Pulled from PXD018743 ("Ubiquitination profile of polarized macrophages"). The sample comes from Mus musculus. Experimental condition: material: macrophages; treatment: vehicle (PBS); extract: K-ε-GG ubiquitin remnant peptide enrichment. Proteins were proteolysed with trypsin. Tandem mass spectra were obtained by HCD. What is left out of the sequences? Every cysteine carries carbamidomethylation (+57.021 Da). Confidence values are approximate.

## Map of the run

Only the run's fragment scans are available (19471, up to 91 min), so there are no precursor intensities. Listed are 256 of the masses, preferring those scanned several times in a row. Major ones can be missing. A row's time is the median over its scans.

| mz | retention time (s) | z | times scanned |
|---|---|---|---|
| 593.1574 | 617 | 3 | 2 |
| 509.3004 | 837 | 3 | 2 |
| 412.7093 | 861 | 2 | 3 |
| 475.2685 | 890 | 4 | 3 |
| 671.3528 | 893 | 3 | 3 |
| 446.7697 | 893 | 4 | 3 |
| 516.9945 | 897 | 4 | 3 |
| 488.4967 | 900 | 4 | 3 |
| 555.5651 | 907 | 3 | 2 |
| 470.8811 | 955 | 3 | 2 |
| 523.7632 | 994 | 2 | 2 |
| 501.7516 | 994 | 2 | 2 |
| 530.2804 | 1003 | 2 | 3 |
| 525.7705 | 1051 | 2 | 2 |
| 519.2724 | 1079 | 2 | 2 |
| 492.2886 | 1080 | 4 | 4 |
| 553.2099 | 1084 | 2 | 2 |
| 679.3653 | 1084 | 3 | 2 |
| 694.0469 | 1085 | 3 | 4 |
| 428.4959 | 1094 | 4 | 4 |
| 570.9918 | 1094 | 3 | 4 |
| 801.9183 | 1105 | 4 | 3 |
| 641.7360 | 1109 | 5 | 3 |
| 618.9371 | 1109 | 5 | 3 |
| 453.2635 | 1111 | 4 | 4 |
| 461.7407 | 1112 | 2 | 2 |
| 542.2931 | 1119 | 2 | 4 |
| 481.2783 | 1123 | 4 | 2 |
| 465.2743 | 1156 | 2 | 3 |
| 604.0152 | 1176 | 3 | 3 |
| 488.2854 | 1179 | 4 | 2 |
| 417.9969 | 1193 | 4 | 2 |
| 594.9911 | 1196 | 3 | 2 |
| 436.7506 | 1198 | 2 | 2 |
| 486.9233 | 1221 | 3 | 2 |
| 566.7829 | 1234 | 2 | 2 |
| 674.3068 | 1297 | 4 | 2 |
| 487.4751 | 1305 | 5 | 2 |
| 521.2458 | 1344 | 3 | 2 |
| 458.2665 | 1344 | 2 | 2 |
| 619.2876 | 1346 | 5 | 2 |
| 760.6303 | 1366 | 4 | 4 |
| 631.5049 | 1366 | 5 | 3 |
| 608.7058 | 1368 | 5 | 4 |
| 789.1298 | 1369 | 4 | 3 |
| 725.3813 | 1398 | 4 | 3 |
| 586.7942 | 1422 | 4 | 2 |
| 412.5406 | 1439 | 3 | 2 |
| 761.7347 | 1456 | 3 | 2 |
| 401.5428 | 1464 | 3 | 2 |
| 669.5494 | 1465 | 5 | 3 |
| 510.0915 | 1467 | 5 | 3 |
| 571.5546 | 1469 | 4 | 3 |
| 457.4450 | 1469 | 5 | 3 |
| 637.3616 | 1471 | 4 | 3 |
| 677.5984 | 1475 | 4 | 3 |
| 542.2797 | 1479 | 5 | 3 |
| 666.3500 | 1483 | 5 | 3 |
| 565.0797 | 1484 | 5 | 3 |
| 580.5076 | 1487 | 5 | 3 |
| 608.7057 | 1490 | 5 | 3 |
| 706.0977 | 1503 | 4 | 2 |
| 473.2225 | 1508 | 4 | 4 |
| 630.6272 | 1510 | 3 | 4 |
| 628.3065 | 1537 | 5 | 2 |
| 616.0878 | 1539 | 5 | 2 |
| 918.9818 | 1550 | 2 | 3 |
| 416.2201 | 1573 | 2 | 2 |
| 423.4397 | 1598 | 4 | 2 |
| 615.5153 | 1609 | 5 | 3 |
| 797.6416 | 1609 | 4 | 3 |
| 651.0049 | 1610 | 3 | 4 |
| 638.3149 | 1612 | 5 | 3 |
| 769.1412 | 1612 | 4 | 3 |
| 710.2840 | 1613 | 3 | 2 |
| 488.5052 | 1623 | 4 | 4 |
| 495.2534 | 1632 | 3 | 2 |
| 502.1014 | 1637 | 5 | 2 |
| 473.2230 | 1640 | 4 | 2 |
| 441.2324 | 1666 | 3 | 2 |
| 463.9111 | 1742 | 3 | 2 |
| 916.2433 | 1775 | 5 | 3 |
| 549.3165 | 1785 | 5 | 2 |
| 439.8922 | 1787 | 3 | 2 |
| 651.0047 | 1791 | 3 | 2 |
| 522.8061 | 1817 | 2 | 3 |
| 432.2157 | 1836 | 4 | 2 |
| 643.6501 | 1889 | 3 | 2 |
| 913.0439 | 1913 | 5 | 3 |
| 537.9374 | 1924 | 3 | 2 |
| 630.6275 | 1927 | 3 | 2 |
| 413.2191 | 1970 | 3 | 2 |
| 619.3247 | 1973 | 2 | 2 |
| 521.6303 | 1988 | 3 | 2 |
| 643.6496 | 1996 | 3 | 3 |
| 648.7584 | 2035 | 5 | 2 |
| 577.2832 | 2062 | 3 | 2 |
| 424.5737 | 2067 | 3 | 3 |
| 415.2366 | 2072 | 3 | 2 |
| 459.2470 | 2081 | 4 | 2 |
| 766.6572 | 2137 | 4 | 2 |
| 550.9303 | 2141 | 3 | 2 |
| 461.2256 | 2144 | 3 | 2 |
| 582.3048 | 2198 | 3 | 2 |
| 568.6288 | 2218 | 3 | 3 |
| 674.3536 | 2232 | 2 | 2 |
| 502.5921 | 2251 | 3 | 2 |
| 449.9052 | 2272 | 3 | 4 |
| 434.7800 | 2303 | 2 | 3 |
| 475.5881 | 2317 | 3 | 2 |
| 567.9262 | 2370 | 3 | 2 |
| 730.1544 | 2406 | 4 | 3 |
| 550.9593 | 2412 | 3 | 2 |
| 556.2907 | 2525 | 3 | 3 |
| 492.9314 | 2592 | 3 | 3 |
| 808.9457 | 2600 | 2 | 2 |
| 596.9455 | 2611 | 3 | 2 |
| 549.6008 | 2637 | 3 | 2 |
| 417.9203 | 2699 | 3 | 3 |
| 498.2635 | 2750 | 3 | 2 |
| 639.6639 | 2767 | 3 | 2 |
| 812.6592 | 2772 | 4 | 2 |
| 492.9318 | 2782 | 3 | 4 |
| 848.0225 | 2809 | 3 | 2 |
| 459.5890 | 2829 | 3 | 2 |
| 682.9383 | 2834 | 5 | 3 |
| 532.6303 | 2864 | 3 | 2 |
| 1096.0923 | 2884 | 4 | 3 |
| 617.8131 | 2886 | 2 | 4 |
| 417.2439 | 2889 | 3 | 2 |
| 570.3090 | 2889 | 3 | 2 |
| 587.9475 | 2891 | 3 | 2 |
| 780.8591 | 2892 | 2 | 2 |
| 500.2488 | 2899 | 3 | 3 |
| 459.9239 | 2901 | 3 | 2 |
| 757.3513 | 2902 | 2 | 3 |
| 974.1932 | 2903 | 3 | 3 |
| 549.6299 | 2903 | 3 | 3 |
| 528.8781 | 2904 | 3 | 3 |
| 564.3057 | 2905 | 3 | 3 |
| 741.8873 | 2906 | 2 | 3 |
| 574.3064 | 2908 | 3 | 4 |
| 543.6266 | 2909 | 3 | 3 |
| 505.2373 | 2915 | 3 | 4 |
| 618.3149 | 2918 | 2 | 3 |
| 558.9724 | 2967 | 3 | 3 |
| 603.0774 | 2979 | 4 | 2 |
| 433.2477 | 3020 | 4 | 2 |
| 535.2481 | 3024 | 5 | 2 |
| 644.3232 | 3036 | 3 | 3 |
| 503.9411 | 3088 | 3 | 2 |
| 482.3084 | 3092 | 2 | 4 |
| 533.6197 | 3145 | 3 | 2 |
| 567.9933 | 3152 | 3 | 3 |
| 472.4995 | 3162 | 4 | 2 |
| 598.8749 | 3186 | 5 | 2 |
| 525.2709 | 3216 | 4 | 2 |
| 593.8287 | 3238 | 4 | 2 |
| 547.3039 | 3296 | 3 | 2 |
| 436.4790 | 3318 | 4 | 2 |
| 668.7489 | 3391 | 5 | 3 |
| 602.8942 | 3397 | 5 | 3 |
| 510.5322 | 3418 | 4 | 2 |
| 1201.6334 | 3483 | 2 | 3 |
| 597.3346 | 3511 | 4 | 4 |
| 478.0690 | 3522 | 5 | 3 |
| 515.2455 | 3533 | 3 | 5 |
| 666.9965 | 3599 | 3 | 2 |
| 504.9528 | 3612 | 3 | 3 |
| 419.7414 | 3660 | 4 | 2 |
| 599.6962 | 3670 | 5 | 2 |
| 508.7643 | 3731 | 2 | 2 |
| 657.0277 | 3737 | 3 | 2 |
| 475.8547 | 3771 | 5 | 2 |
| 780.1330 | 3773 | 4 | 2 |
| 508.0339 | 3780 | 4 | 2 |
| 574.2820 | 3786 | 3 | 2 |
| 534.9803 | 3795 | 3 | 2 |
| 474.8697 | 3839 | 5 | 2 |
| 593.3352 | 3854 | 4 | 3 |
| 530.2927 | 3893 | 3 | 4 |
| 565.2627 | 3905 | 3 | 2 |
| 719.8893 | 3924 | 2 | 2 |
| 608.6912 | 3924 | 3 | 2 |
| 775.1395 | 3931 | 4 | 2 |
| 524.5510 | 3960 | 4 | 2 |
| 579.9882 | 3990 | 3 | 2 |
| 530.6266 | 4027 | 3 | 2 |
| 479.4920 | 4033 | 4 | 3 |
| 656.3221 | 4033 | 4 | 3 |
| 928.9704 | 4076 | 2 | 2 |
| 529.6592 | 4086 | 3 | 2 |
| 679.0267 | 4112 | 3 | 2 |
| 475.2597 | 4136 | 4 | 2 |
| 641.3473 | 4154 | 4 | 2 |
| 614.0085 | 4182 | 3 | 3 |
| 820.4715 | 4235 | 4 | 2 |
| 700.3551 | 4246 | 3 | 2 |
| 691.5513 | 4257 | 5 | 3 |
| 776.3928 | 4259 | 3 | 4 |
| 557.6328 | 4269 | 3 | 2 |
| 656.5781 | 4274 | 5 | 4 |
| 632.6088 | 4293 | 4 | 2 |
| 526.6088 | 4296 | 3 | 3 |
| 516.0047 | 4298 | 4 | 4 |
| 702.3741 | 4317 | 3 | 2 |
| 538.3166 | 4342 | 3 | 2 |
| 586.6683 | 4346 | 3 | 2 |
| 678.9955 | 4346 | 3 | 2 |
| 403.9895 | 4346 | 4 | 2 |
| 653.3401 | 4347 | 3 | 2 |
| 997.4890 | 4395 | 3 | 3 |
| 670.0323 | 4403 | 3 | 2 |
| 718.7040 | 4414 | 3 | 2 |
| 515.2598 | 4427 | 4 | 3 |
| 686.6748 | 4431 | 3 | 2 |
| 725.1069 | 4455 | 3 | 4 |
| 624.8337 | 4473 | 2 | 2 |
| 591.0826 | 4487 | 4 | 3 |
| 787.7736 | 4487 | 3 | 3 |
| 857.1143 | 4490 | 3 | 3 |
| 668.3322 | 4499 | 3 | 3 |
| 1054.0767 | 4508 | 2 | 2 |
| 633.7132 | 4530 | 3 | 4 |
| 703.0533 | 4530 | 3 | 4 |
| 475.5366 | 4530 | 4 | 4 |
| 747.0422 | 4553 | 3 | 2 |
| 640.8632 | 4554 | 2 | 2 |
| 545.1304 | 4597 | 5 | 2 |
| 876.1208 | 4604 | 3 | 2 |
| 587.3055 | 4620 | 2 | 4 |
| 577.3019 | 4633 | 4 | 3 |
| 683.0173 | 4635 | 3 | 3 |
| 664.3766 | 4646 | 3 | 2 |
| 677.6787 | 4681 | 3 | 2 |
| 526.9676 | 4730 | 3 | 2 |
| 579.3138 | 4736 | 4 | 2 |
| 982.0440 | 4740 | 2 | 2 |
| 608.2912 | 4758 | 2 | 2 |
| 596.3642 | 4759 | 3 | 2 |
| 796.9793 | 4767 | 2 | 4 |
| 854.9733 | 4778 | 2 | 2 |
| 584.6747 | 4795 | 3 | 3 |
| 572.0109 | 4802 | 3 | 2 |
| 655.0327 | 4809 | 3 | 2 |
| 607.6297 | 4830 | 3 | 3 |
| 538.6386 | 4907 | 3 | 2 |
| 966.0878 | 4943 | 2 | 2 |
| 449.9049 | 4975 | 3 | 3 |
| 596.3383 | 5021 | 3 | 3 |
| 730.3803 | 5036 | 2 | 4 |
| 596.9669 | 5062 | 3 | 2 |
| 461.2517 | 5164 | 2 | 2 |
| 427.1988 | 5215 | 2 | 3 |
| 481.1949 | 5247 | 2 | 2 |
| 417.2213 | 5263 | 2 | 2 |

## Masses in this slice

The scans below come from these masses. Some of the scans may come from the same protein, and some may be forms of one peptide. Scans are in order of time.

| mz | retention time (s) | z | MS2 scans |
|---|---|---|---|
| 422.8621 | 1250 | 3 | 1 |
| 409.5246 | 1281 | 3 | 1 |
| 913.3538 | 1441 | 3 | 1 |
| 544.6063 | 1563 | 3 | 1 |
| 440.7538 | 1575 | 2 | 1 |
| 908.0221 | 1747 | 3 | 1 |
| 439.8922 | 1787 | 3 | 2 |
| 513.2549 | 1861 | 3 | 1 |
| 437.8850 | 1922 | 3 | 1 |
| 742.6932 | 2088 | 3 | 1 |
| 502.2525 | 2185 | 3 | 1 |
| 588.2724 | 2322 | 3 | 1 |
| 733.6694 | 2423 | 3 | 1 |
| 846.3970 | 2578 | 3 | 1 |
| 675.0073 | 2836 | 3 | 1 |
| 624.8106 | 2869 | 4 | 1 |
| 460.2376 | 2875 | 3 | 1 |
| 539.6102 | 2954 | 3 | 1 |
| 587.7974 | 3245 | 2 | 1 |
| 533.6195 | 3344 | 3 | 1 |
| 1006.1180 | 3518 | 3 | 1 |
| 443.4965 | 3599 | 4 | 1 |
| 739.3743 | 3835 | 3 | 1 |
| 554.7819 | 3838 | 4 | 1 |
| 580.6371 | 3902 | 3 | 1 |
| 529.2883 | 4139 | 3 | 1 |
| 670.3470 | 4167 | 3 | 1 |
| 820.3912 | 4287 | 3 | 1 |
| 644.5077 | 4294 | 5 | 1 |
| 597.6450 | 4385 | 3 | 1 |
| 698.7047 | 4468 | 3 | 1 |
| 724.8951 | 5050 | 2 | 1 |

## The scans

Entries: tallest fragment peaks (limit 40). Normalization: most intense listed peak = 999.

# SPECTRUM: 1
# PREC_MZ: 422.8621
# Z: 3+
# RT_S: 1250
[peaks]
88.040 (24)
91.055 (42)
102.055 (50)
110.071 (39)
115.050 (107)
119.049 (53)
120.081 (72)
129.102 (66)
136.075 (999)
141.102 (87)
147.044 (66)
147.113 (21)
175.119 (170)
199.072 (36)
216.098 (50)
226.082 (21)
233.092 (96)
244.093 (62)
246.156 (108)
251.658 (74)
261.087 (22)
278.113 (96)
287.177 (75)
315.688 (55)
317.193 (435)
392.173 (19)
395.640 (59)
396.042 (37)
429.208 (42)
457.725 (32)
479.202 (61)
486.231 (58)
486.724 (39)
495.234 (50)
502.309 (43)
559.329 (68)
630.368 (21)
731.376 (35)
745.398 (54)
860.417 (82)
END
Fragment assignments:
175.119: y1
246.156: y2
317.193: y3
559.329: y4
630.368: y5
315.688: y5²⁺
745.398: y6
860.417: y7
495.234: y8²⁺
278.113: b2
486.231: y8-H2O²⁺
486.724: y8-NH3²⁺
261.087: b2-NH3
216.098: internal NE-CO
226.082: internal NE-H2O
244.093: internal NE
429.208: internal DAK(+114.04)
88.040: immonium D
102.055: immonium E
136.075: immonium Y
Match: YNEDDAK(+114.04)AAR [confident]
From: E3 ubiquitin-protein ligase ARIH1 (Arih1, Q9Z1K5)

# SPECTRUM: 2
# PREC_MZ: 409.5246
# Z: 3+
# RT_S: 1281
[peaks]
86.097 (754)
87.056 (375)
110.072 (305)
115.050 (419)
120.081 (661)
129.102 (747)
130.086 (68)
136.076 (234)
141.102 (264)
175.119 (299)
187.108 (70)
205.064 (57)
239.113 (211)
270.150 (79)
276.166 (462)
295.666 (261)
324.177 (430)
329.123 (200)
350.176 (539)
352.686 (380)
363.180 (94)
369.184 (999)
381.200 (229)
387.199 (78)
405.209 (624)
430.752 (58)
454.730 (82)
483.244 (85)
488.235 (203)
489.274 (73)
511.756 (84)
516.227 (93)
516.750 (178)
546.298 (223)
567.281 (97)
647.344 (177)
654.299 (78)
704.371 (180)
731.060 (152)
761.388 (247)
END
Fragment assignments:
175.119: y1
276.166: y2
405.209: y3
647.344: y4
324.177: y4²⁺
704.371: y5
352.686: y5²⁺
761.388: y6
381.200: y6²⁺
454.730: y7²⁺
483.244: y8²⁺
511.756: y9²⁺
205.064: b2
387.199: y3-H2O
120.081: immonium F
Match: M(+15.99)GGGFGGK(+114.04)ETR [confident]
From: Xanthine dehydrogenase/oxidase (Xdh, Q00519)

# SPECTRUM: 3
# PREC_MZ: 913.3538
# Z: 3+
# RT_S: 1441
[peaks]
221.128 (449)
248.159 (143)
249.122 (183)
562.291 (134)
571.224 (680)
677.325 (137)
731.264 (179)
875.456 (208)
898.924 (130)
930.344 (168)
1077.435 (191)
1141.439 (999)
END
Fragment assignments:
248.159: y2
930.344: y7
1141.439: y9
571.224: y9²⁺
249.122: b2
562.291: b4
677.325: b5
1077.435: y9-CH4SO
221.128: a2
Match: TFAK(+114.04)DGGCCGGSGNNPNCCM(+15.99)SQTK [fairly confident]
From: Xanthine dehydrogenase/oxidase (Xdh, Q00519)

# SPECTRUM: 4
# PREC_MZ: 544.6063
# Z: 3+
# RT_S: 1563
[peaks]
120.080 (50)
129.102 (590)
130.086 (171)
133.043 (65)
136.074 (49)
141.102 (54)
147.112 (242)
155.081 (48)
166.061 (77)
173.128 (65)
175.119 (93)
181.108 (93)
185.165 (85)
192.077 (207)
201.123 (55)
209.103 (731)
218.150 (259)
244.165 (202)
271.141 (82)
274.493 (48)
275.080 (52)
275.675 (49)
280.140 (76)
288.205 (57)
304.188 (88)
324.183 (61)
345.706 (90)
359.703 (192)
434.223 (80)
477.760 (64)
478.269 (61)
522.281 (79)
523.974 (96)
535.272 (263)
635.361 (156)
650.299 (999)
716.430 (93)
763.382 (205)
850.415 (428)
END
Fragment assignments:
147.112: y1
218.150: y2
434.223: y4
535.272: y5
650.299: y6
763.382: y7
850.415: y8
209.103: b2
280.140: b3
522.281: b4
635.361: b5
129.102: y1-H2O
130.086: y1-NH3
201.123: y2-NH3
181.108: a2
Match: AHAK(+114.04)IM(+15.99)SIDTSEAK [confident]
From: Xanthine dehydrogenase/oxidase (Xdh, Q00519)

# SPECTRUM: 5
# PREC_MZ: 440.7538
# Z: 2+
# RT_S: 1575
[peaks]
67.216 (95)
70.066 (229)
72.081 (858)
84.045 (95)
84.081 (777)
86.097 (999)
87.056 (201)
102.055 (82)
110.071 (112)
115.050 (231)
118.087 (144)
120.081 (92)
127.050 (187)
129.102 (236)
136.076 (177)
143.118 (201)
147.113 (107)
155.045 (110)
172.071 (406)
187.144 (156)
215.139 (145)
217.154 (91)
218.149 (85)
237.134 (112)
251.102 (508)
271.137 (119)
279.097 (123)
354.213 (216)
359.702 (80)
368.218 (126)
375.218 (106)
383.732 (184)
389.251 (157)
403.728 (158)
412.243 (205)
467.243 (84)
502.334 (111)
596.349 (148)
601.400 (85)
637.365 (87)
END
Fragment assignments:
118.087: y1
217.154: y2
354.213: y3
596.349: y4
412.243: y6²⁺
172.071: b2
403.728: y6-NH3²⁺
155.045: b2-NH3
237.134: internal HV
72.081: immonium V
86.097: immonium L/I
87.056: immonium N
110.071: immonium H
Match: GNLK(+114.04)HVV [confident]
From: Histone deacetylase 8 (Hdac8, Q8VH37)

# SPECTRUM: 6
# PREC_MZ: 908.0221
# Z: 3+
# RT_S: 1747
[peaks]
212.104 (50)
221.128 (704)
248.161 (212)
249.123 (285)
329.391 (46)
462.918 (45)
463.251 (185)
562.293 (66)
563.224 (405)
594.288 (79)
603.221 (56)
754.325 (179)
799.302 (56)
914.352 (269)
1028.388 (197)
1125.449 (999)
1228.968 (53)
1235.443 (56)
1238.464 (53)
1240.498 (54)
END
Against scan 3, this peptide measures about 16.00 Da lighter. Shared peaks include that scan's b2, b4 and y2. Moved by the same mass, divided by the ion's charge: that scan's y7 to 914.352, y9 to 1125.449, y9²⁺ to 563.224.
Fragment assignments:
248.161: y2
463.251: y4
594.288: y5
754.325: y6
914.352: y7
1028.388: y8
1125.449: y9
563.224: y9²⁺
249.123: b2
562.293: b4
799.302: b15²⁺
1228.968: b22-H2O²⁺
221.128: a2
212.104: internal NP
Match: TFAK(+114.04)DGGCCGGSGNNPNCCMSQTK [fairly confident]
From: Xanthine dehydrogenase/oxidase (Xdh, Q00519)

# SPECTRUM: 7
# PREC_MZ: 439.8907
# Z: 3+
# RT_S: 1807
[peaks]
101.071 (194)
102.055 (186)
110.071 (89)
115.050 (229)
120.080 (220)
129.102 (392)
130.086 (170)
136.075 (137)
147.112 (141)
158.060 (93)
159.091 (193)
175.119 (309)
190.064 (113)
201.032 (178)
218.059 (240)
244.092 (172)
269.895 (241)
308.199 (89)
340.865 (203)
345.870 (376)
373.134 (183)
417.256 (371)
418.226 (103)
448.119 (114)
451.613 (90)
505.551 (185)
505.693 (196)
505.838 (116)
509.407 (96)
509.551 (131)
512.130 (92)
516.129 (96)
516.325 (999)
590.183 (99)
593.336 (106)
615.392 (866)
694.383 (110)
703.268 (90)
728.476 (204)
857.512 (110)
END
Fragment assignments:
175.119: y1
417.256: y2
516.325: y3
615.392: y4
308.199: y4²⁺
728.476: y5
857.512: y6
218.059: b2
590.183: b6
703.268: b7
190.064: a2
115.050: internal GG
244.092: internal GGE
373.134: internal GGEE
102.055: immonium E
Match: GCGGEEIVVK(+114.04)R [confident]
From: Centrosomal protein 192 (Cep192, E9Q4Y4)

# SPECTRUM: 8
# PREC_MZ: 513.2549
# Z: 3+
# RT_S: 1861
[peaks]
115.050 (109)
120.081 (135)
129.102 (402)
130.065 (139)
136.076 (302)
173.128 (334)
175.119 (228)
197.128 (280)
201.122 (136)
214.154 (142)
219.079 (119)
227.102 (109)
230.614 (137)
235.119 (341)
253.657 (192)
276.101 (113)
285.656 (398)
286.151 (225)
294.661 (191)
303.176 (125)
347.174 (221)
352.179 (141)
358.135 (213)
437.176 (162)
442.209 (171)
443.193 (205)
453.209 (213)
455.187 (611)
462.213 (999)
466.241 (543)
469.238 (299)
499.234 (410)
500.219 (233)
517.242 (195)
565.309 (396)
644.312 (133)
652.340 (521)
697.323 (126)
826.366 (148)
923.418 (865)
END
Fragment assignments:
175.119: y1
303.176: y2
466.241: y3
565.309: y4
652.340: y5
644.312: b4
286.151: y2-NH3
499.234: b3-NH3
136.076: immonium Y
Match: K(+114.04)WSQNQSVYQR [confident]
From: RNA/RNP complex-1-interacting phosphatase (Dusp11, Q6NXK5)

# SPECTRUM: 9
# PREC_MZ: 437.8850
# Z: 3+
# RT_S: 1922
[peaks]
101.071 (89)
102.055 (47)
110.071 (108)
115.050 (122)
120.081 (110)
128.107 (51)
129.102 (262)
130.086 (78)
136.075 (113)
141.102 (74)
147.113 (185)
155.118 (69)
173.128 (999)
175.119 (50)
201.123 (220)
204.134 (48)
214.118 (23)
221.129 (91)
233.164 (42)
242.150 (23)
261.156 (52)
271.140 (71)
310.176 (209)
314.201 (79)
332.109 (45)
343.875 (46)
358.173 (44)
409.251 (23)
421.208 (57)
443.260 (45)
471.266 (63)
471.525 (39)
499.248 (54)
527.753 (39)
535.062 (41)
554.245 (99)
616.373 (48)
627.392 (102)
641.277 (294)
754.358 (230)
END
Fragment assignments:
147.113: y1
310.176: y2
554.245: y4
641.277: y5
754.358: y6
201.123: b2
129.102: y1-H2O
130.086: y1-NH3
421.208: y3-H2O
173.128: a2
332.109: internal SDE
358.173: internal DK(+114.04)
443.260: internal K(+114.04)LS
102.055: immonium E
136.075: immonium Y
Match: TVDK(+114.04)LSDEYK [confident]
From: CCAAT/enhancer-binding protein beta (Cebpb, P28033)

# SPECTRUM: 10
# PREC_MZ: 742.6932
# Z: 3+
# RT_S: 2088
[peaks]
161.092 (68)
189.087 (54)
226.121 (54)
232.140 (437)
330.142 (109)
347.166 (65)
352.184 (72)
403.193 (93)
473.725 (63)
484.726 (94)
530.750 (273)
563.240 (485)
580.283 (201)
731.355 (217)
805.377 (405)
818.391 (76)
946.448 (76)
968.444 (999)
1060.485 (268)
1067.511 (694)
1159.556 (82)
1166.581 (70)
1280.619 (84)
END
Fragment assignments:
232.140: y2
347.166: y3
563.240: y5
805.377: y6
403.193: y6²⁺
968.444: y7
484.726: y7²⁺
1067.511: y8
1166.581: y9
1280.619: y10
189.087: b2
731.355: b7
818.391: b8
946.448: b9
473.725: b9²⁺
1060.485: b10
530.750: b10²⁺
1159.556: b11
580.283: b11²⁺
330.142: y3-NH3
161.092: a2
Match: TSDKGELSQNVVYK(+114.04)SEDGR [confident]
From: Centrosomal protein 192 (Cep192, E9Q4Y4)

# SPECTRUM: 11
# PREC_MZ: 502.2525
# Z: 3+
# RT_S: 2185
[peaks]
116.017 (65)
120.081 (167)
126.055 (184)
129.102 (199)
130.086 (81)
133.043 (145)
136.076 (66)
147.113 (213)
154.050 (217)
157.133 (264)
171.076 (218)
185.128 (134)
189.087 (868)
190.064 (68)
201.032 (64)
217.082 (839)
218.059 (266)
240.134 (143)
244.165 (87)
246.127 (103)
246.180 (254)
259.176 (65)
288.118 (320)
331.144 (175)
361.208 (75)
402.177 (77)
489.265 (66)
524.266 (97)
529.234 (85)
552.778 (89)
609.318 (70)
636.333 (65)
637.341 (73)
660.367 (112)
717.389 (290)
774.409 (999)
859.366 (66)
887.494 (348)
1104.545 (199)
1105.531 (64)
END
Fragment assignments:
147.113: y1
246.180: y2
361.208: y3
660.367: y5
717.389: y6
774.409: y7
887.494: y8
524.266: y9²⁺
1104.545: y10
552.778: y10²⁺
609.318: y11²⁺
217.082: b2
288.118: b3
129.102: y1-H2O
130.086: y1-NH3
189.087: a2
157.133: internal AL-CO
185.128: internal AL
190.064: internal GC-CO
218.059: internal GC
331.144: internal LGC
402.177: internal ALGC
133.043: immonium C(cam)
Match: SEALGCLGGGK(+114.04)DVK [confident]
From: Centrosomal protein 192 (Cep192, E9Q4Y4)

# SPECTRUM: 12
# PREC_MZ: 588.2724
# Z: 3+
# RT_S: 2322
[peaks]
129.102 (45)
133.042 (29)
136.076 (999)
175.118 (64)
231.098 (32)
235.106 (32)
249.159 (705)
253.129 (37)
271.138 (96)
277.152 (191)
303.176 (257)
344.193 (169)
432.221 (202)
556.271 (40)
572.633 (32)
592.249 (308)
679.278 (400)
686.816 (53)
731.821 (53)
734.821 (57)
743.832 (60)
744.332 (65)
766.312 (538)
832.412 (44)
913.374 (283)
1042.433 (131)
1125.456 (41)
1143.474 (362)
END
Fragment assignments:
175.118: y1
303.176: y3
432.221: y4
592.249: y5
679.278: y6
766.312: y7
913.374: y8
1042.433: y9
1143.474: y10
743.832: y12²⁺
277.152: b2
1125.456: y10-H2O
734.821: y12-H2O²⁺
832.412: b6-H2O
249.159: a2
231.098: internal TE
235.106: internal FS
344.193: internal TK(+114.04)
133.042: immonium C(cam)
136.076: immonium Y
744.332: y12²⁺ isotope
Match: YLTK(+114.04)TEFSSCEGAR [confident]
From: Centrosomal protein 192 (Cep192, E9Q4Y4)

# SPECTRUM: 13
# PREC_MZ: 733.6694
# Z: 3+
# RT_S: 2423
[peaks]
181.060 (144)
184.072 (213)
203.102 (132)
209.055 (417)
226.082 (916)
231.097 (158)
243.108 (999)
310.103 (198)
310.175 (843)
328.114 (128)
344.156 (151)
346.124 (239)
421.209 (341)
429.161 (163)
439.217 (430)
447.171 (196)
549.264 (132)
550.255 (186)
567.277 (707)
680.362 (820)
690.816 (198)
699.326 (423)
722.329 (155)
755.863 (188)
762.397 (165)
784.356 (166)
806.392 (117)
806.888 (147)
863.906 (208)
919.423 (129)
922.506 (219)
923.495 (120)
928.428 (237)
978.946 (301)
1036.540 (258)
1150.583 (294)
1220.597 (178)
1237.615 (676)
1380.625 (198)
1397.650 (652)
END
Fragment assignments:
310.175: y2
439.217: y3
567.277: y4
680.362: y5
922.506: y6
1036.540: y7
1150.583: y8
1237.615: y9
1397.650: y10
699.326: y10²⁺
755.863: y11²⁺
806.392: y12²⁺
863.906: y13²⁺
928.428: y14²⁺
978.946: y15²⁺
243.108: b2
344.156: b3
421.209: y3-H2O
549.264: y4-H2O
550.255: y4-NH3
1220.597: y9-NH3
1380.625: y10-NH3
690.816: y10-NH3²⁺
919.423: y14-H2O²⁺
226.082: b2-NH3
203.102: internal TE-CO
231.097: internal TE
328.114: internal TED-H2O
346.124: internal TED
447.171: internal TEDT
806.888: y12²⁺ isotope
Match: NQTEDTLCSNNK(+114.04)LQEYK [confident]
From: Centrosomal protein 192 (Cep192, E9Q4Y4)

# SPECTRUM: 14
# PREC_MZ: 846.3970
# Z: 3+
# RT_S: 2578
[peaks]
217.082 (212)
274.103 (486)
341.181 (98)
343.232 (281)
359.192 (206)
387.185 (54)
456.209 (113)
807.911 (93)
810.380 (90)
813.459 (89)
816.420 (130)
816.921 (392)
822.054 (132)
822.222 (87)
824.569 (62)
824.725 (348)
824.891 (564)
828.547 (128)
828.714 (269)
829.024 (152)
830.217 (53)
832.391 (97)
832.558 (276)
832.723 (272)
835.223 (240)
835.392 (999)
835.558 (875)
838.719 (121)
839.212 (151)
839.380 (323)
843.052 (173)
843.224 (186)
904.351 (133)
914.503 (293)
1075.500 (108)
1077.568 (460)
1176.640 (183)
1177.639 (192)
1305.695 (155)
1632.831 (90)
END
Fragment assignments:
343.232: y3
813.459: y6
914.503: y7
1077.568: y8
1176.640: y9
1305.695: y10
1632.831: y13
816.921: y13²⁺
1075.500: y18²⁺
217.082: b2
274.103: b3
387.185: b4
904.351: b9
807.911: y13-H2O²⁺
359.192: a4
1177.639: y9 isotope
Match: TDGLEDSADPTEQ(+0.98)VYTNNK(+114.04)PVK with an M+1 precursor [fairly confident]
From: RNA/RNP complex-1-interacting phosphatase (Dusp11, Q6NXK5)

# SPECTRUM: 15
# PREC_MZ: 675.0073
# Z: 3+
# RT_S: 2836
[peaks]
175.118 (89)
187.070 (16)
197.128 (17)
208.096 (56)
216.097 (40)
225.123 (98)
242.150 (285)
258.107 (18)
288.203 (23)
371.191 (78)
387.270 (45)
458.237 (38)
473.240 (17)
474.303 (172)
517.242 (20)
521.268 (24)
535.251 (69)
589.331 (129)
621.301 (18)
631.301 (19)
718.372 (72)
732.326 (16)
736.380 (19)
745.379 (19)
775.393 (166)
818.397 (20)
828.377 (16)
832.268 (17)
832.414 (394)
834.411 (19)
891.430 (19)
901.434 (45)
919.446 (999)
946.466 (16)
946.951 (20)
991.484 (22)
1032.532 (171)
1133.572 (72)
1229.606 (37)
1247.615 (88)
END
Fragment assignments:
175.118: y1
288.203: y2
387.270: y3
474.303: y4
589.331: y5
718.372: y6
775.393: y7
832.414: y8
919.446: y9
1032.532: y10
1133.572: y11
1247.615: y12
745.379: y13²⁺
891.430: y15²⁺
242.150: b2
371.191: b3
991.484: b7
901.434: y9-H2O
1229.606: y12-H2O
736.380: y13-H2O²⁺
818.397: y14-NH3²⁺
946.466: y16-H2O²⁺
946.951: y16-NH3²⁺
225.123: b2-NH3
187.070: internal GE
216.097: internal NT
258.107: internal QE
458.237: internal K(+114.04)NT
517.242: internal EYK(+114.04)-H2O
535.251: internal EYK(+114.04)
621.301: internal YK(+114.04)NT
Match: LQEYK(+114.04)NTLSGGEDSVLR [confident]
From: Centrosomal protein 192 (Cep192, E9Q4Y4)

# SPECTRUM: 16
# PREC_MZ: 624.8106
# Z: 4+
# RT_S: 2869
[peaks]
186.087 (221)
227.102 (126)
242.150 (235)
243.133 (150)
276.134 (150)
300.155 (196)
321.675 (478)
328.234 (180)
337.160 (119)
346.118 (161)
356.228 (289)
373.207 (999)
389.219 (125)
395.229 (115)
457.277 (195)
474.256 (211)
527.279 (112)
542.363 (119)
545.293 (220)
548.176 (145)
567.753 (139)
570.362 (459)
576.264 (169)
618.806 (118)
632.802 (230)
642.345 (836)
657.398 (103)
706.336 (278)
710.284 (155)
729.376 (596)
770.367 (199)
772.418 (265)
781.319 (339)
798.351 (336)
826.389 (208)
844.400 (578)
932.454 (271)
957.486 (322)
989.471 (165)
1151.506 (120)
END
Fragment assignments:
373.207: y3
474.256: y4
545.293: y5
642.345: y6
321.675: y6²⁺
729.376: y7
844.400: y8
957.486: y9
337.160: b3
710.284: b7
781.319: b8
1151.506: b10
576.264: b10²⁺
632.802: b11²⁺
706.336: b12²⁺
770.367: b13²⁺
527.279: y5-H2O
826.389: y8-H2O
567.753: b10-NH3²⁺
186.087: internal NA
227.102: internal PE
242.150: internal QL
276.134: internal FQ
389.219: internal QLF
Match: AQHGDSNAK(+114.04)QLFQLDSPATPEK [confident]
From: Xanthine dehydrogenase/oxidase (Xdh, Q00519)

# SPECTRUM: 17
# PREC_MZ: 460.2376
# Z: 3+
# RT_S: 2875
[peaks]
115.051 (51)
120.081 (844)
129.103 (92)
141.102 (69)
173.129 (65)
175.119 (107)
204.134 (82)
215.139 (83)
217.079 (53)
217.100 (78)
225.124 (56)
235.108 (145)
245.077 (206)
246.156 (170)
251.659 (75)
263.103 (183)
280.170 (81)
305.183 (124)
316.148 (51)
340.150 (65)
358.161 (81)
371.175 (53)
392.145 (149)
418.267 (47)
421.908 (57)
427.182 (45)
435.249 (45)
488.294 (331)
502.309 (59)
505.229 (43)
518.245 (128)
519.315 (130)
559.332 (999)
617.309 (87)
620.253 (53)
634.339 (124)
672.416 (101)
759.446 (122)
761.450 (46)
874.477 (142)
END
Fragment assignments:
559.332: y4
280.170: y4²⁺
672.416: y5
129.103: y1-H2O
340.150: internal DEI-H2O
358.161: internal DEI
120.081: immonium F
Match: GYEDEILHFKK [tentative]
From: DNA repair protein RAD50 (Rad50, P70388), if the peptide is right

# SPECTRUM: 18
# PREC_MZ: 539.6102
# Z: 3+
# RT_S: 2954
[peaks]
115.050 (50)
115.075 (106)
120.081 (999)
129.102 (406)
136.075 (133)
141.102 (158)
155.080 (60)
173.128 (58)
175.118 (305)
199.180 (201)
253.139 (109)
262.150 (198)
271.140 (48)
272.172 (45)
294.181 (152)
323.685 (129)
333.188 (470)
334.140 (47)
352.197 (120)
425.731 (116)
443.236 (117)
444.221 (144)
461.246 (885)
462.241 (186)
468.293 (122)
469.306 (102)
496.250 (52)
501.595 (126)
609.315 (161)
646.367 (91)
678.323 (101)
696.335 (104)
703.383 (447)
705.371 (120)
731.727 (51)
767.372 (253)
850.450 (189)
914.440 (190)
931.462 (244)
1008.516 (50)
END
Fragment assignments:
175.118: y1
262.150: y2
333.188: y3
461.246: y4
703.383: y5
352.197: y5²⁺
850.450: y6
425.731: y6²⁺
1008.516: y8
462.241: b4
696.335: b6
767.372: b7
914.440: b8
443.236: y4-H2O
496.250: y8-NH3²⁺
444.221: b4-H2O
678.323: b6-H2O
334.140: internal GEF
120.081: immonium F
Match: KGEFFSAFK(+114.04)QASR [confident]
From: Xanthine dehydrogenase/oxidase (Xdh, Q00519)

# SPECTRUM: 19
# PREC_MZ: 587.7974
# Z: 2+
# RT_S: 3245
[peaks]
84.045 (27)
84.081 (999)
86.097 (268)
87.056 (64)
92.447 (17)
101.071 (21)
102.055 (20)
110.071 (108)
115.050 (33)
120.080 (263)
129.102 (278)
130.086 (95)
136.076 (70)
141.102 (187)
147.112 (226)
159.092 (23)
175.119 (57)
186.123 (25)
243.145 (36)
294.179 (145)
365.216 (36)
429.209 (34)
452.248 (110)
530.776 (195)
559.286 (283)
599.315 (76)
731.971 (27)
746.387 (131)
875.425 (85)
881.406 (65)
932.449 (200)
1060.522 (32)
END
Fragment assignments:
147.112: y1
294.179: y2
365.216: y3
452.248: y4
599.315: y5
746.387: y6
875.425: y7
932.449: y8
429.209: b3
881.406: b7
129.102: y1-H2O
130.086: y1-NH3
84.045: immonium E-H2O
84.081: immonium K-NH3
102.055: immonium E
120.080: immonium F
Match: K(+114.04)GEFFSAFK [confident]
From: Xanthine dehydrogenase/oxidase (Xdh, Q00519)

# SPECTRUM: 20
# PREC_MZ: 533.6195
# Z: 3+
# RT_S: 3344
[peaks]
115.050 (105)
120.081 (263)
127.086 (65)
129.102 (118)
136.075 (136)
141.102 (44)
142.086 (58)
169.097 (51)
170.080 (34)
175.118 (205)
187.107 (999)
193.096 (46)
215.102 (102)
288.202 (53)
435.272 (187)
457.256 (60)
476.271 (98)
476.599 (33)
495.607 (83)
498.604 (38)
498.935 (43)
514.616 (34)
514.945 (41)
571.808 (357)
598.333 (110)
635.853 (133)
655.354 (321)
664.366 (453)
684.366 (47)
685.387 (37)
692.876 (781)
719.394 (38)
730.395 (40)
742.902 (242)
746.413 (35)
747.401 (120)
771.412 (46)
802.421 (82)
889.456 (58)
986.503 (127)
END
Fragment assignments:
175.118: y1
288.202: y2
435.272: y3
598.333: y4
655.354: y5
802.421: y6
889.456: y7
986.503: y8
571.808: y9²⁺
692.876: y10²⁺
215.102: b2
684.366: y10-NH3²⁺
187.107: a2
120.081: immonium F
136.075: immonium Y
Match: DVK(+114.04)RPSFGYFIR [confident]
From: Centrosomal protein 192 (Cep192, E9Q4Y4)

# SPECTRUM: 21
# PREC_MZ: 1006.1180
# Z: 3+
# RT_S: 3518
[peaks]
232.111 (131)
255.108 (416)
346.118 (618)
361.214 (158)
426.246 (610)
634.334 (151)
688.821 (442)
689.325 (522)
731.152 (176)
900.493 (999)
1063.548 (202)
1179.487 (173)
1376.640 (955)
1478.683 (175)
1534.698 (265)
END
Fragment assignments:
361.214: y3
634.334: y5
1376.640: y10
688.821: y10²⁺
1534.698: y12
346.118: b3
689.325: y10²⁺ isotope
Match: NACVDQFTTLCATGTPENCK(+114.04)SWSVR [tentative]
From: Xanthine dehydrogenase/oxidase (Xdh, Q00519), if the peptide is right

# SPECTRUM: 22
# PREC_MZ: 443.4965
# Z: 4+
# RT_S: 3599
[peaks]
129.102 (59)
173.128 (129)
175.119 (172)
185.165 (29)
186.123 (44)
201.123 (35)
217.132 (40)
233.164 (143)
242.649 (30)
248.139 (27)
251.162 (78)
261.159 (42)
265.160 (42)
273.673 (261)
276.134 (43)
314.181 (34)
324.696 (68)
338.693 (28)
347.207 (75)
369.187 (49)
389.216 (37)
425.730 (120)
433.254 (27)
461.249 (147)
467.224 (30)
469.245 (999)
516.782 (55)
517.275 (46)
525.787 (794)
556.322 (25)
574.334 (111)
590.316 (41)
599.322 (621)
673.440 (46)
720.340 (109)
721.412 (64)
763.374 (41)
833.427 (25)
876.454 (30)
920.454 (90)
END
Fragment assignments:
175.119: y1
467.224: y3
369.187: y5²⁺
425.730: y6²⁺
469.245: y7²⁺
525.787: y8²⁺
599.322: y9²⁺
186.123: b2
314.181: b3
461.249: b4
574.334: b5
720.340: y5-NH3
833.427: y6-NH3
920.454: y7-NH3
516.782: y8-H2O²⁺
517.275: y8-NH3²⁺
590.316: y9-H2O²⁺
556.322: b5-H2O
433.254: a4
173.128: internal LS-CO
201.123: internal LS
233.164: internal FL-CO
248.139: internal QF-CO
261.159: internal FL
276.134: internal QF
389.216: internal QFL
Match: GKQFLFLSINRYER [confident]
From: Alpha-1,3/1,6-mannosyltransferase ALG2 (Alg2, Q9DBE8)

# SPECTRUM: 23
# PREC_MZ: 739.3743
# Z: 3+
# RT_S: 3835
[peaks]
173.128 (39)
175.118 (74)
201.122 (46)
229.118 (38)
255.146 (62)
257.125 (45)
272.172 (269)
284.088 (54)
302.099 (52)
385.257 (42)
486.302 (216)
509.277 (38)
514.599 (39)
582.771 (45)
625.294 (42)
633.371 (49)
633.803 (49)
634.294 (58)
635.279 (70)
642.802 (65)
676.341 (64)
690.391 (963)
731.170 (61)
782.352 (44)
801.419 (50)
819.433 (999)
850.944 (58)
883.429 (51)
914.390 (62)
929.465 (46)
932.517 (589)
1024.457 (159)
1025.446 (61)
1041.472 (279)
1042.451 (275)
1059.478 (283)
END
Fragment assignments:
175.118: y1
272.172: y2
385.257: y3
486.302: y4
633.371: y5
690.391: y6
819.433: y7
932.517: y8
850.944: y13²⁺
302.099: b3
914.390: b8
1042.451: b9
642.802: b10²⁺
255.146: y2-NH3
801.419: y7-H2O
284.088: b3-H2O
635.279: b6-H2O
782.352: b7-H2O
201.122: internal DL-CO
229.118: internal DL
Match: EGDLTHFNQK(+114.04)LEGFTLPR [confident]
From: Xanthine dehydrogenase/oxidase (Xdh, Q00519)

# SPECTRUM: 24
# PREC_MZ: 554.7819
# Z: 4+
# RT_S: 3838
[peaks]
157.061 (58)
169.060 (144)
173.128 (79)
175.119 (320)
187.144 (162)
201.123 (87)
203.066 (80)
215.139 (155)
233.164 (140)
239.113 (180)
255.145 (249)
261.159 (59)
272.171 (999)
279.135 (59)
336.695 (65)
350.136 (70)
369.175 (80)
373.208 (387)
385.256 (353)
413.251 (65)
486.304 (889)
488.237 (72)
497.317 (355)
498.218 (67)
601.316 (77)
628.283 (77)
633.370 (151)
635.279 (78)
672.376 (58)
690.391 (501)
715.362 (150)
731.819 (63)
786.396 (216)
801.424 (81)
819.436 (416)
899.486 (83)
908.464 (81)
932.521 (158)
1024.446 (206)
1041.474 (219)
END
Same neutral mass as scan 23, in a different charge state and at about the same time. Recurring here: that scan's y1, y2, y3, y4, y5, y6, y7 and y8.
Fragment assignments:
175.119: y1
272.171: y2
385.256: y3
486.304: y4
633.370: y5
690.391: y6
819.436: y7
932.521: y8
601.316: y14³⁺
255.145: y2-NH3
336.695: y6-H2O²⁺
801.424: y7-H2O
169.060: b2-H2O
498.218: b5-H2O
635.279: b6-H2O
1024.446: b9-H2O
187.144: internal LT-CO
215.139: internal LT
239.113: internal TH
Match: EGDLTHFNQK(+114.04)LEGFTLPR [confident]
From: Xanthine dehydrogenase/oxidase (Xdh, Q00519)

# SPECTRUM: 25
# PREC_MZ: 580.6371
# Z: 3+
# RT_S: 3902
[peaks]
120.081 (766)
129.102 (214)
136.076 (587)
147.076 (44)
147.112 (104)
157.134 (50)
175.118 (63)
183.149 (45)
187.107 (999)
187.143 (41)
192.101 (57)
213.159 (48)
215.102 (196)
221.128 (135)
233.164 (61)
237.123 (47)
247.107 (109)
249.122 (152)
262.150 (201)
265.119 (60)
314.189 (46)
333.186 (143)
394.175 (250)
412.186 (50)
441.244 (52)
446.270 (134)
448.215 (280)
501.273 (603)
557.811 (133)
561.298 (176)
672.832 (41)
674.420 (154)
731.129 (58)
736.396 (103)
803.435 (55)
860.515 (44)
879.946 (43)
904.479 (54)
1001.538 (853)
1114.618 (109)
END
Fragment assignments:
175.118: y1
262.150: y2
448.215: y4
561.298: y5
803.435: y6
904.479: y7
1001.538: y8
501.273: y8²⁺
1114.618: y9
557.811: y9²⁺
215.102: b2
187.107: a2
221.128: internal TF-CO
237.123: internal YT-CO
247.107: internal YT-H2O
249.122: internal TF
265.119: internal YT
394.175: internal YTF-H2O
412.186: internal YTF
441.244: internal PTK(+114.04)
120.081: immonium F
136.076: immonium Y
Match: DVYTFLPTK(+114.04)LGESR [confident]
From: Centrosomal protein 192 (Cep192, E9Q4Y4)

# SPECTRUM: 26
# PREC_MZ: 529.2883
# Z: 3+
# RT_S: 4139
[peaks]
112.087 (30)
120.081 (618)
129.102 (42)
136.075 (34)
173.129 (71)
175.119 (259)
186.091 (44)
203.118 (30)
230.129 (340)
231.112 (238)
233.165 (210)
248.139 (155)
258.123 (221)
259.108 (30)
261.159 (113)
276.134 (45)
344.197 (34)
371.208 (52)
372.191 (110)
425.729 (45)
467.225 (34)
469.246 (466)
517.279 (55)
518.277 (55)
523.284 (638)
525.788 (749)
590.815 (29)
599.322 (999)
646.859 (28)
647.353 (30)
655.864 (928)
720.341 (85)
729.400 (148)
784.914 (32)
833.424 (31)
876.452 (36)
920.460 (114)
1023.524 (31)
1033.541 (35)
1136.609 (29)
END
Against scan 22, this peptide measures about 185.11 Da lighter. The peaks in common include scan 22's y1, y3, y6²⁺, y7²⁺, y8²⁺ and y9²⁺. Shifted by that mass: that scan's b4 to 276.134 (b2 here).
Fragment assignments:
175.119: y1
467.225: y3
425.729: y6²⁺
469.246: y7²⁺
525.788: y8²⁺
599.322: y9²⁺
655.864: y10²⁺
729.400: y11²⁺
276.134: b2
720.341: y5-NH3
833.424: y6-NH3
920.460: y7-NH3
1033.541: y8-NH3
517.279: y8-NH3²⁺
590.815: y9-NH3²⁺
646.859: y10-H2O²⁺
647.353: y10-NH3²⁺
258.123: b2-H2O
259.108: b2-NH3
371.208: b3-H2O
372.191: b3-NH3
518.277: b4-H2O
248.139: a2
523.284: prec-H2O³⁺
233.165: internal FL-CO
261.159: internal FL
112.087: immonium R-NH3
120.081: immonium F
136.075: immonium Y
Match: QFLFLSINRYER [confident]
From: Alpha-1,3/1,6-mannosyltransferase ALG2 (Alg2, Q9DBE8)

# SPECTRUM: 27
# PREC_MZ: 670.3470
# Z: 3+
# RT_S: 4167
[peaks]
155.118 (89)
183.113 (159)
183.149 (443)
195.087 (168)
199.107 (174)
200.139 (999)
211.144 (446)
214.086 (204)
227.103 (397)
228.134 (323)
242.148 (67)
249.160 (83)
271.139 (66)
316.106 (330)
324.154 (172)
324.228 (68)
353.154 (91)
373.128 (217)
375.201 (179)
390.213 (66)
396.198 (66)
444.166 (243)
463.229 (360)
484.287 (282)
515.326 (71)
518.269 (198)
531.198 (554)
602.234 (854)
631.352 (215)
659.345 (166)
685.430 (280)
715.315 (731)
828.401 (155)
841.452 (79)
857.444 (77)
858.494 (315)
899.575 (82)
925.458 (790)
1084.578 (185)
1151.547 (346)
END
Fragment assignments:
316.106: y2
373.128: y3
444.166: y4
531.198: y5
602.234: y6
715.315: y7
828.401: y8
925.458: y9
463.229: y9²⁺
1151.547: y11
228.134: b2
375.201: b3
1084.578: b8
841.452: b6-NH3
200.139: a2
183.149: internal LP-CO
195.087: internal GH
199.107: internal PE-CO
211.144: internal LP
227.103: internal PE
242.148: internal QL
324.154: internal PEP
324.228: internal PLL
353.154: internal SAGH
390.213: internal FK(+114.04)
484.287: internal K(+114.04)QL
518.269: internal FK(+114.04)Q
631.352: internal LFK(+114.04)Q
Match: NLFK(+114.04)QLPEPLLASAGHC [confident]
From: CCAAT/enhancer-binding protein beta (Cebpb, P28033)

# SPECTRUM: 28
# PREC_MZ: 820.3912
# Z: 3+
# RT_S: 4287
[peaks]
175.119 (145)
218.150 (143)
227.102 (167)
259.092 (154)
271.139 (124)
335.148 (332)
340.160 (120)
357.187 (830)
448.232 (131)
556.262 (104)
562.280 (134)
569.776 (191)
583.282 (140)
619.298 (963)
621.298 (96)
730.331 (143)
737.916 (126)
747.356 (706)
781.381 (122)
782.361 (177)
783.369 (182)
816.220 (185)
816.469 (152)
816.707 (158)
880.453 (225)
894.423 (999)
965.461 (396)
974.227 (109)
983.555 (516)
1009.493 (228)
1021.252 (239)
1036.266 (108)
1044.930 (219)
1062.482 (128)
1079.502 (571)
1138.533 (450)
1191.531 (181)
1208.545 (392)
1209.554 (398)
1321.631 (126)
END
Fragment assignments:
175.119: y1
335.148: y2
448.232: y3
562.280: y4
619.298: y5
747.356: y6
894.423: y7
965.461: y8
1079.502: y9
1208.545: y10
1321.631: y11
357.187: b2
583.282: b4
781.381: b6
880.453: b7
1009.493: b8
1138.533: b9
569.776: b9²⁺
783.369: b13²⁺
730.331: y6-NH3
1062.482: y9-NH3
340.160: b2-NH3
227.102: internal PE
259.092: internal EE
556.262: internal PTVEE
1209.554: y10 isotope
Match: NK(+114.04)PEPTVEEIENAFQGNLCR [confident]
From: Xanthine dehydrogenase/oxidase (Xdh, Q00519)

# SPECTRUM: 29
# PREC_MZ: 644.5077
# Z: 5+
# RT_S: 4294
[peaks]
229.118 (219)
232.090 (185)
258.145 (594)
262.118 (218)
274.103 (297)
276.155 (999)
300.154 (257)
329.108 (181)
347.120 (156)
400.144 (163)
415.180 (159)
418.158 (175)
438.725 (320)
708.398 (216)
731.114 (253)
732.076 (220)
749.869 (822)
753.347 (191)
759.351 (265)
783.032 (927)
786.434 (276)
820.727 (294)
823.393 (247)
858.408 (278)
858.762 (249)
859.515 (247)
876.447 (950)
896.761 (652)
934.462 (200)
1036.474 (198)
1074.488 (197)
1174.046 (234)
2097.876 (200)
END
Fragment assignments:
276.155: y2
876.447: y7
438.725: y7²⁺
749.869: y11²⁺
823.393: y12²⁺
1074.488: y16²⁺
1174.046: y18²⁺
783.032: y18³⁺
820.727: y19³⁺
858.408: y20³⁺
896.761: y21³⁺
934.462: y22³⁺
232.090: b3
347.120: b4
418.158: b5
759.351: b8
258.145: y2-H2O
329.108: b4-H2O
400.144: b5-H2O
229.118: internal LD
262.118: internal FN
274.103: internal SDA
300.154: internal DAL
415.180: internal DALD
Match: SGSDALDLIAKDEEEFNK(+114.04)EHPFIQDEK [fairly confident]
From: Centrosomal protein 192 (Cep192, E9Q4Y4)

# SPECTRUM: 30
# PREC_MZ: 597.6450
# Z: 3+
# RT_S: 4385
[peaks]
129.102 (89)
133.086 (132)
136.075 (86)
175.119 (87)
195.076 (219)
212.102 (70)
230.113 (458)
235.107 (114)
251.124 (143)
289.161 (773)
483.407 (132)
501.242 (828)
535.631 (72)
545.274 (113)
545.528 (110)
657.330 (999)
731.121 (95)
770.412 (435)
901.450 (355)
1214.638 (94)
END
Fragment assignments:
175.119: y1
289.161: y2
501.242: y4
251.124: y4²⁺
657.330: y6
770.412: y7
901.450: y8
1214.638: y10
230.113: b2
212.102: b2-H2O
235.107: internal SF
Match: TQSFIAK(+114.04)MLGVPDNR [confident]
From: Xanthine dehydrogenase/oxidase (Xdh, Q00519)

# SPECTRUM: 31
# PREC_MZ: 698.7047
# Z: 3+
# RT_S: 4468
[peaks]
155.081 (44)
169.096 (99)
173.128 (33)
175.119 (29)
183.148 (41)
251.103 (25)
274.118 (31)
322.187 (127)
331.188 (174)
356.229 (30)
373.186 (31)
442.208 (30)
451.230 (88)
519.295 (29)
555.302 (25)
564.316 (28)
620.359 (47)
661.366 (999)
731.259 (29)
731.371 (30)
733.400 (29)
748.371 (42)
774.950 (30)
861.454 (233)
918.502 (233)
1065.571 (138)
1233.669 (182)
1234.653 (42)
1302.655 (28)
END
Fragment assignments:
175.119: y1
322.187: y2
451.230: y3
564.316: y4
661.366: y5
331.188: y5²⁺
918.502: y8
1065.571: y9
1233.669: y11
155.081: b2
748.371: b6
861.454: b7
1302.655: b12-H2O
169.096: internal PA
356.229: internal K(+114.04)I
373.186: internal PAFG
519.295: internal YK(+114.04)I
Match: GPSTYK(+114.04)IPAFGSIPIEFR [confident]
From: Xanthine dehydrogenase/oxidase (Xdh, Q00519)

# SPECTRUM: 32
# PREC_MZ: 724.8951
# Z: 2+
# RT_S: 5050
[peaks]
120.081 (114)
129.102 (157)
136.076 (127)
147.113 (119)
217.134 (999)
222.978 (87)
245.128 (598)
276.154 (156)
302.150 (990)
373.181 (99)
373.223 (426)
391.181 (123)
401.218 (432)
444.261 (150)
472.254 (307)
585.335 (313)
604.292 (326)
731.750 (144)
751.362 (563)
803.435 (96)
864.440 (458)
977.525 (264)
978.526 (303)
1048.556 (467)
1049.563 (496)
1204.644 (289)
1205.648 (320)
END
Fragment assignments: no assignments
Match: no peptide assigned

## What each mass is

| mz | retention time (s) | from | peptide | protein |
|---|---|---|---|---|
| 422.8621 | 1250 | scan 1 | YNEDDAK(+114.04)AAR | Arih1 |
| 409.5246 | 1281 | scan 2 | M(+15.99)GGGFGGK(+114.04)ETR | Xdh |
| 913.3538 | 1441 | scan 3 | TFAK(+114.04)DGGCCGGSGNNPNCCM(+15.99)SQTK | Xdh |
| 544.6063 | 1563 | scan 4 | AHAK(+114.04)IM(+15.99)SIDTSEAK | Xdh |
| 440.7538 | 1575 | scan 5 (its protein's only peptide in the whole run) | GNLK(+114.04)HVV | Hdac8 (rests on one peptide) |
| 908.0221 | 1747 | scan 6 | TFAK(+114.04)DGGCCGGSGNNPNCCMSQTK | Xdh |
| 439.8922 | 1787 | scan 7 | GCGGEEIVVK(+114.04)R | Cep192 |
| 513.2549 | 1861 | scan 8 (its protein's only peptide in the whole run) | K(+114.04)WSQNQSVYQR | Dusp11 (rests on one peptide) |
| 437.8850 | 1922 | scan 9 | TVDK(+114.04)LSDEYK | Cebpb |
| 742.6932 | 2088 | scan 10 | TSDKGELSQNVVYK(+114.04)SEDGR | Cep192 |
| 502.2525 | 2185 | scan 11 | SEALGCLGGGK(+114.04)DVK | Cep192 |
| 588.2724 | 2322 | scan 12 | YLTK(+114.04)TEFSSCEGAR | Cep192 |
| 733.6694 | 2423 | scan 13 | NQTEDTLCSNNK(+114.04)LQEYK | Cep192 |
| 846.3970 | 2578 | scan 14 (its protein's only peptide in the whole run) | TDGLEDSADPTEQ(+0.98)VYTNNK(+114.04)PVK with an M+1 precursor | Dusp11 (rests on one peptide) |
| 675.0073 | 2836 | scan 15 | LQEYK(+114.04)NTLSGGEDSVLR | Cep192 |
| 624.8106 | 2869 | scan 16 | AQHGDSNAK(+114.04)QLFQLDSPATPEK | Xdh |
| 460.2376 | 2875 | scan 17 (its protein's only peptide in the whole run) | GYEDEILHFKK (uncertain) | Rad50, if the peptide is right (rests on one peptide) |
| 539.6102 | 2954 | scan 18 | KGEFFSAFK(+114.04)QASR | Xdh |
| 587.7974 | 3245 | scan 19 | K(+114.04)GEFFSAFK | Xdh |
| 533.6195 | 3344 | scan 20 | DVK(+114.04)RPSFGYFIR | Cep192 |
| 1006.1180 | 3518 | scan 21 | NACVDQFTTLCATGTPENCK(+114.04)SWSVR (uncertain) | Xdh, if the peptide is right |
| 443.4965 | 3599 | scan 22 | GKQFLFLSINRYER | Alg2 |
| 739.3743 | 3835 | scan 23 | EGDLTHFNQK(+114.04)LEGFTLPR | Xdh |
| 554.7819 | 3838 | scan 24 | EGDLTHFNQK(+114.04)LEGFTLPR | Xdh |
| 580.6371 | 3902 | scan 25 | DVYTFLPTK(+114.04)LGESR | Cep192 |
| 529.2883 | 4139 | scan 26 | QFLFLSINRYER | Alg2 |
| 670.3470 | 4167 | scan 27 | NLFK(+114.04)QLPEPLLASAGHC | Cebpb |
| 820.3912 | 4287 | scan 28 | NK(+114.04)PEPTVEEIENAFQGNLCR | Xdh |
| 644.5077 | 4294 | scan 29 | SGSDALDLIAKDEEEFNK(+114.04)EHPFIQDEK | Cep192 |
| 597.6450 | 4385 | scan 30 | TQSFIAK(+114.04)MLGVPDNR | Xdh |
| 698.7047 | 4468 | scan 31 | GPSTYK(+114.04)IPAFGSIPIEFR | Xdh |
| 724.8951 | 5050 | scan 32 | no label | - |

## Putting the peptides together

- Scans 2, 3, 4, 6, 16, 18, 19, 23, 24, 28, 30 and 31: 10 peptides of Xanthine dehydrogenase/oxidase (Xdh, Q00519). These scans cover residues 132-151, 164-187, 416-428, 616-629, 775-789, 797-807, 952-969, 1226-1243 and 1286-1307 of its 1335 residues. Scan 21 may belong here too.
- Scans 7, 10, 11, 12, 13, 15, 20, 25 and 29: 9 peptides of Centrosomal protein 192 (Cep192, E9Q4Y4). These scans cover residues 339-349, 456-474, 505-531, 584-606, 680-708, 778-791 and 2421-2434 of its 2514 residues.
- Scans 8 and 14: 2 peptides of RNA/RNP complex-1-interacting phosphatase (Dusp11, Q6NXK5). These scans cover residues 214-235 and 266-276 of its 321 residues.
- Scans 9 and 27: 2 peptides of CCAAT/enhancer-binding protein beta (Cebpb, P28033). These scans cover residues 217-226 and 280-296 of its 296 residues.
- Scans 22 and 26: 2 peptides of Alpha-1,3/1,6-mannosyltransferase ALG2 (Alg2, Q9DBE8). These scans cover residues 223-236 of its 415 residues.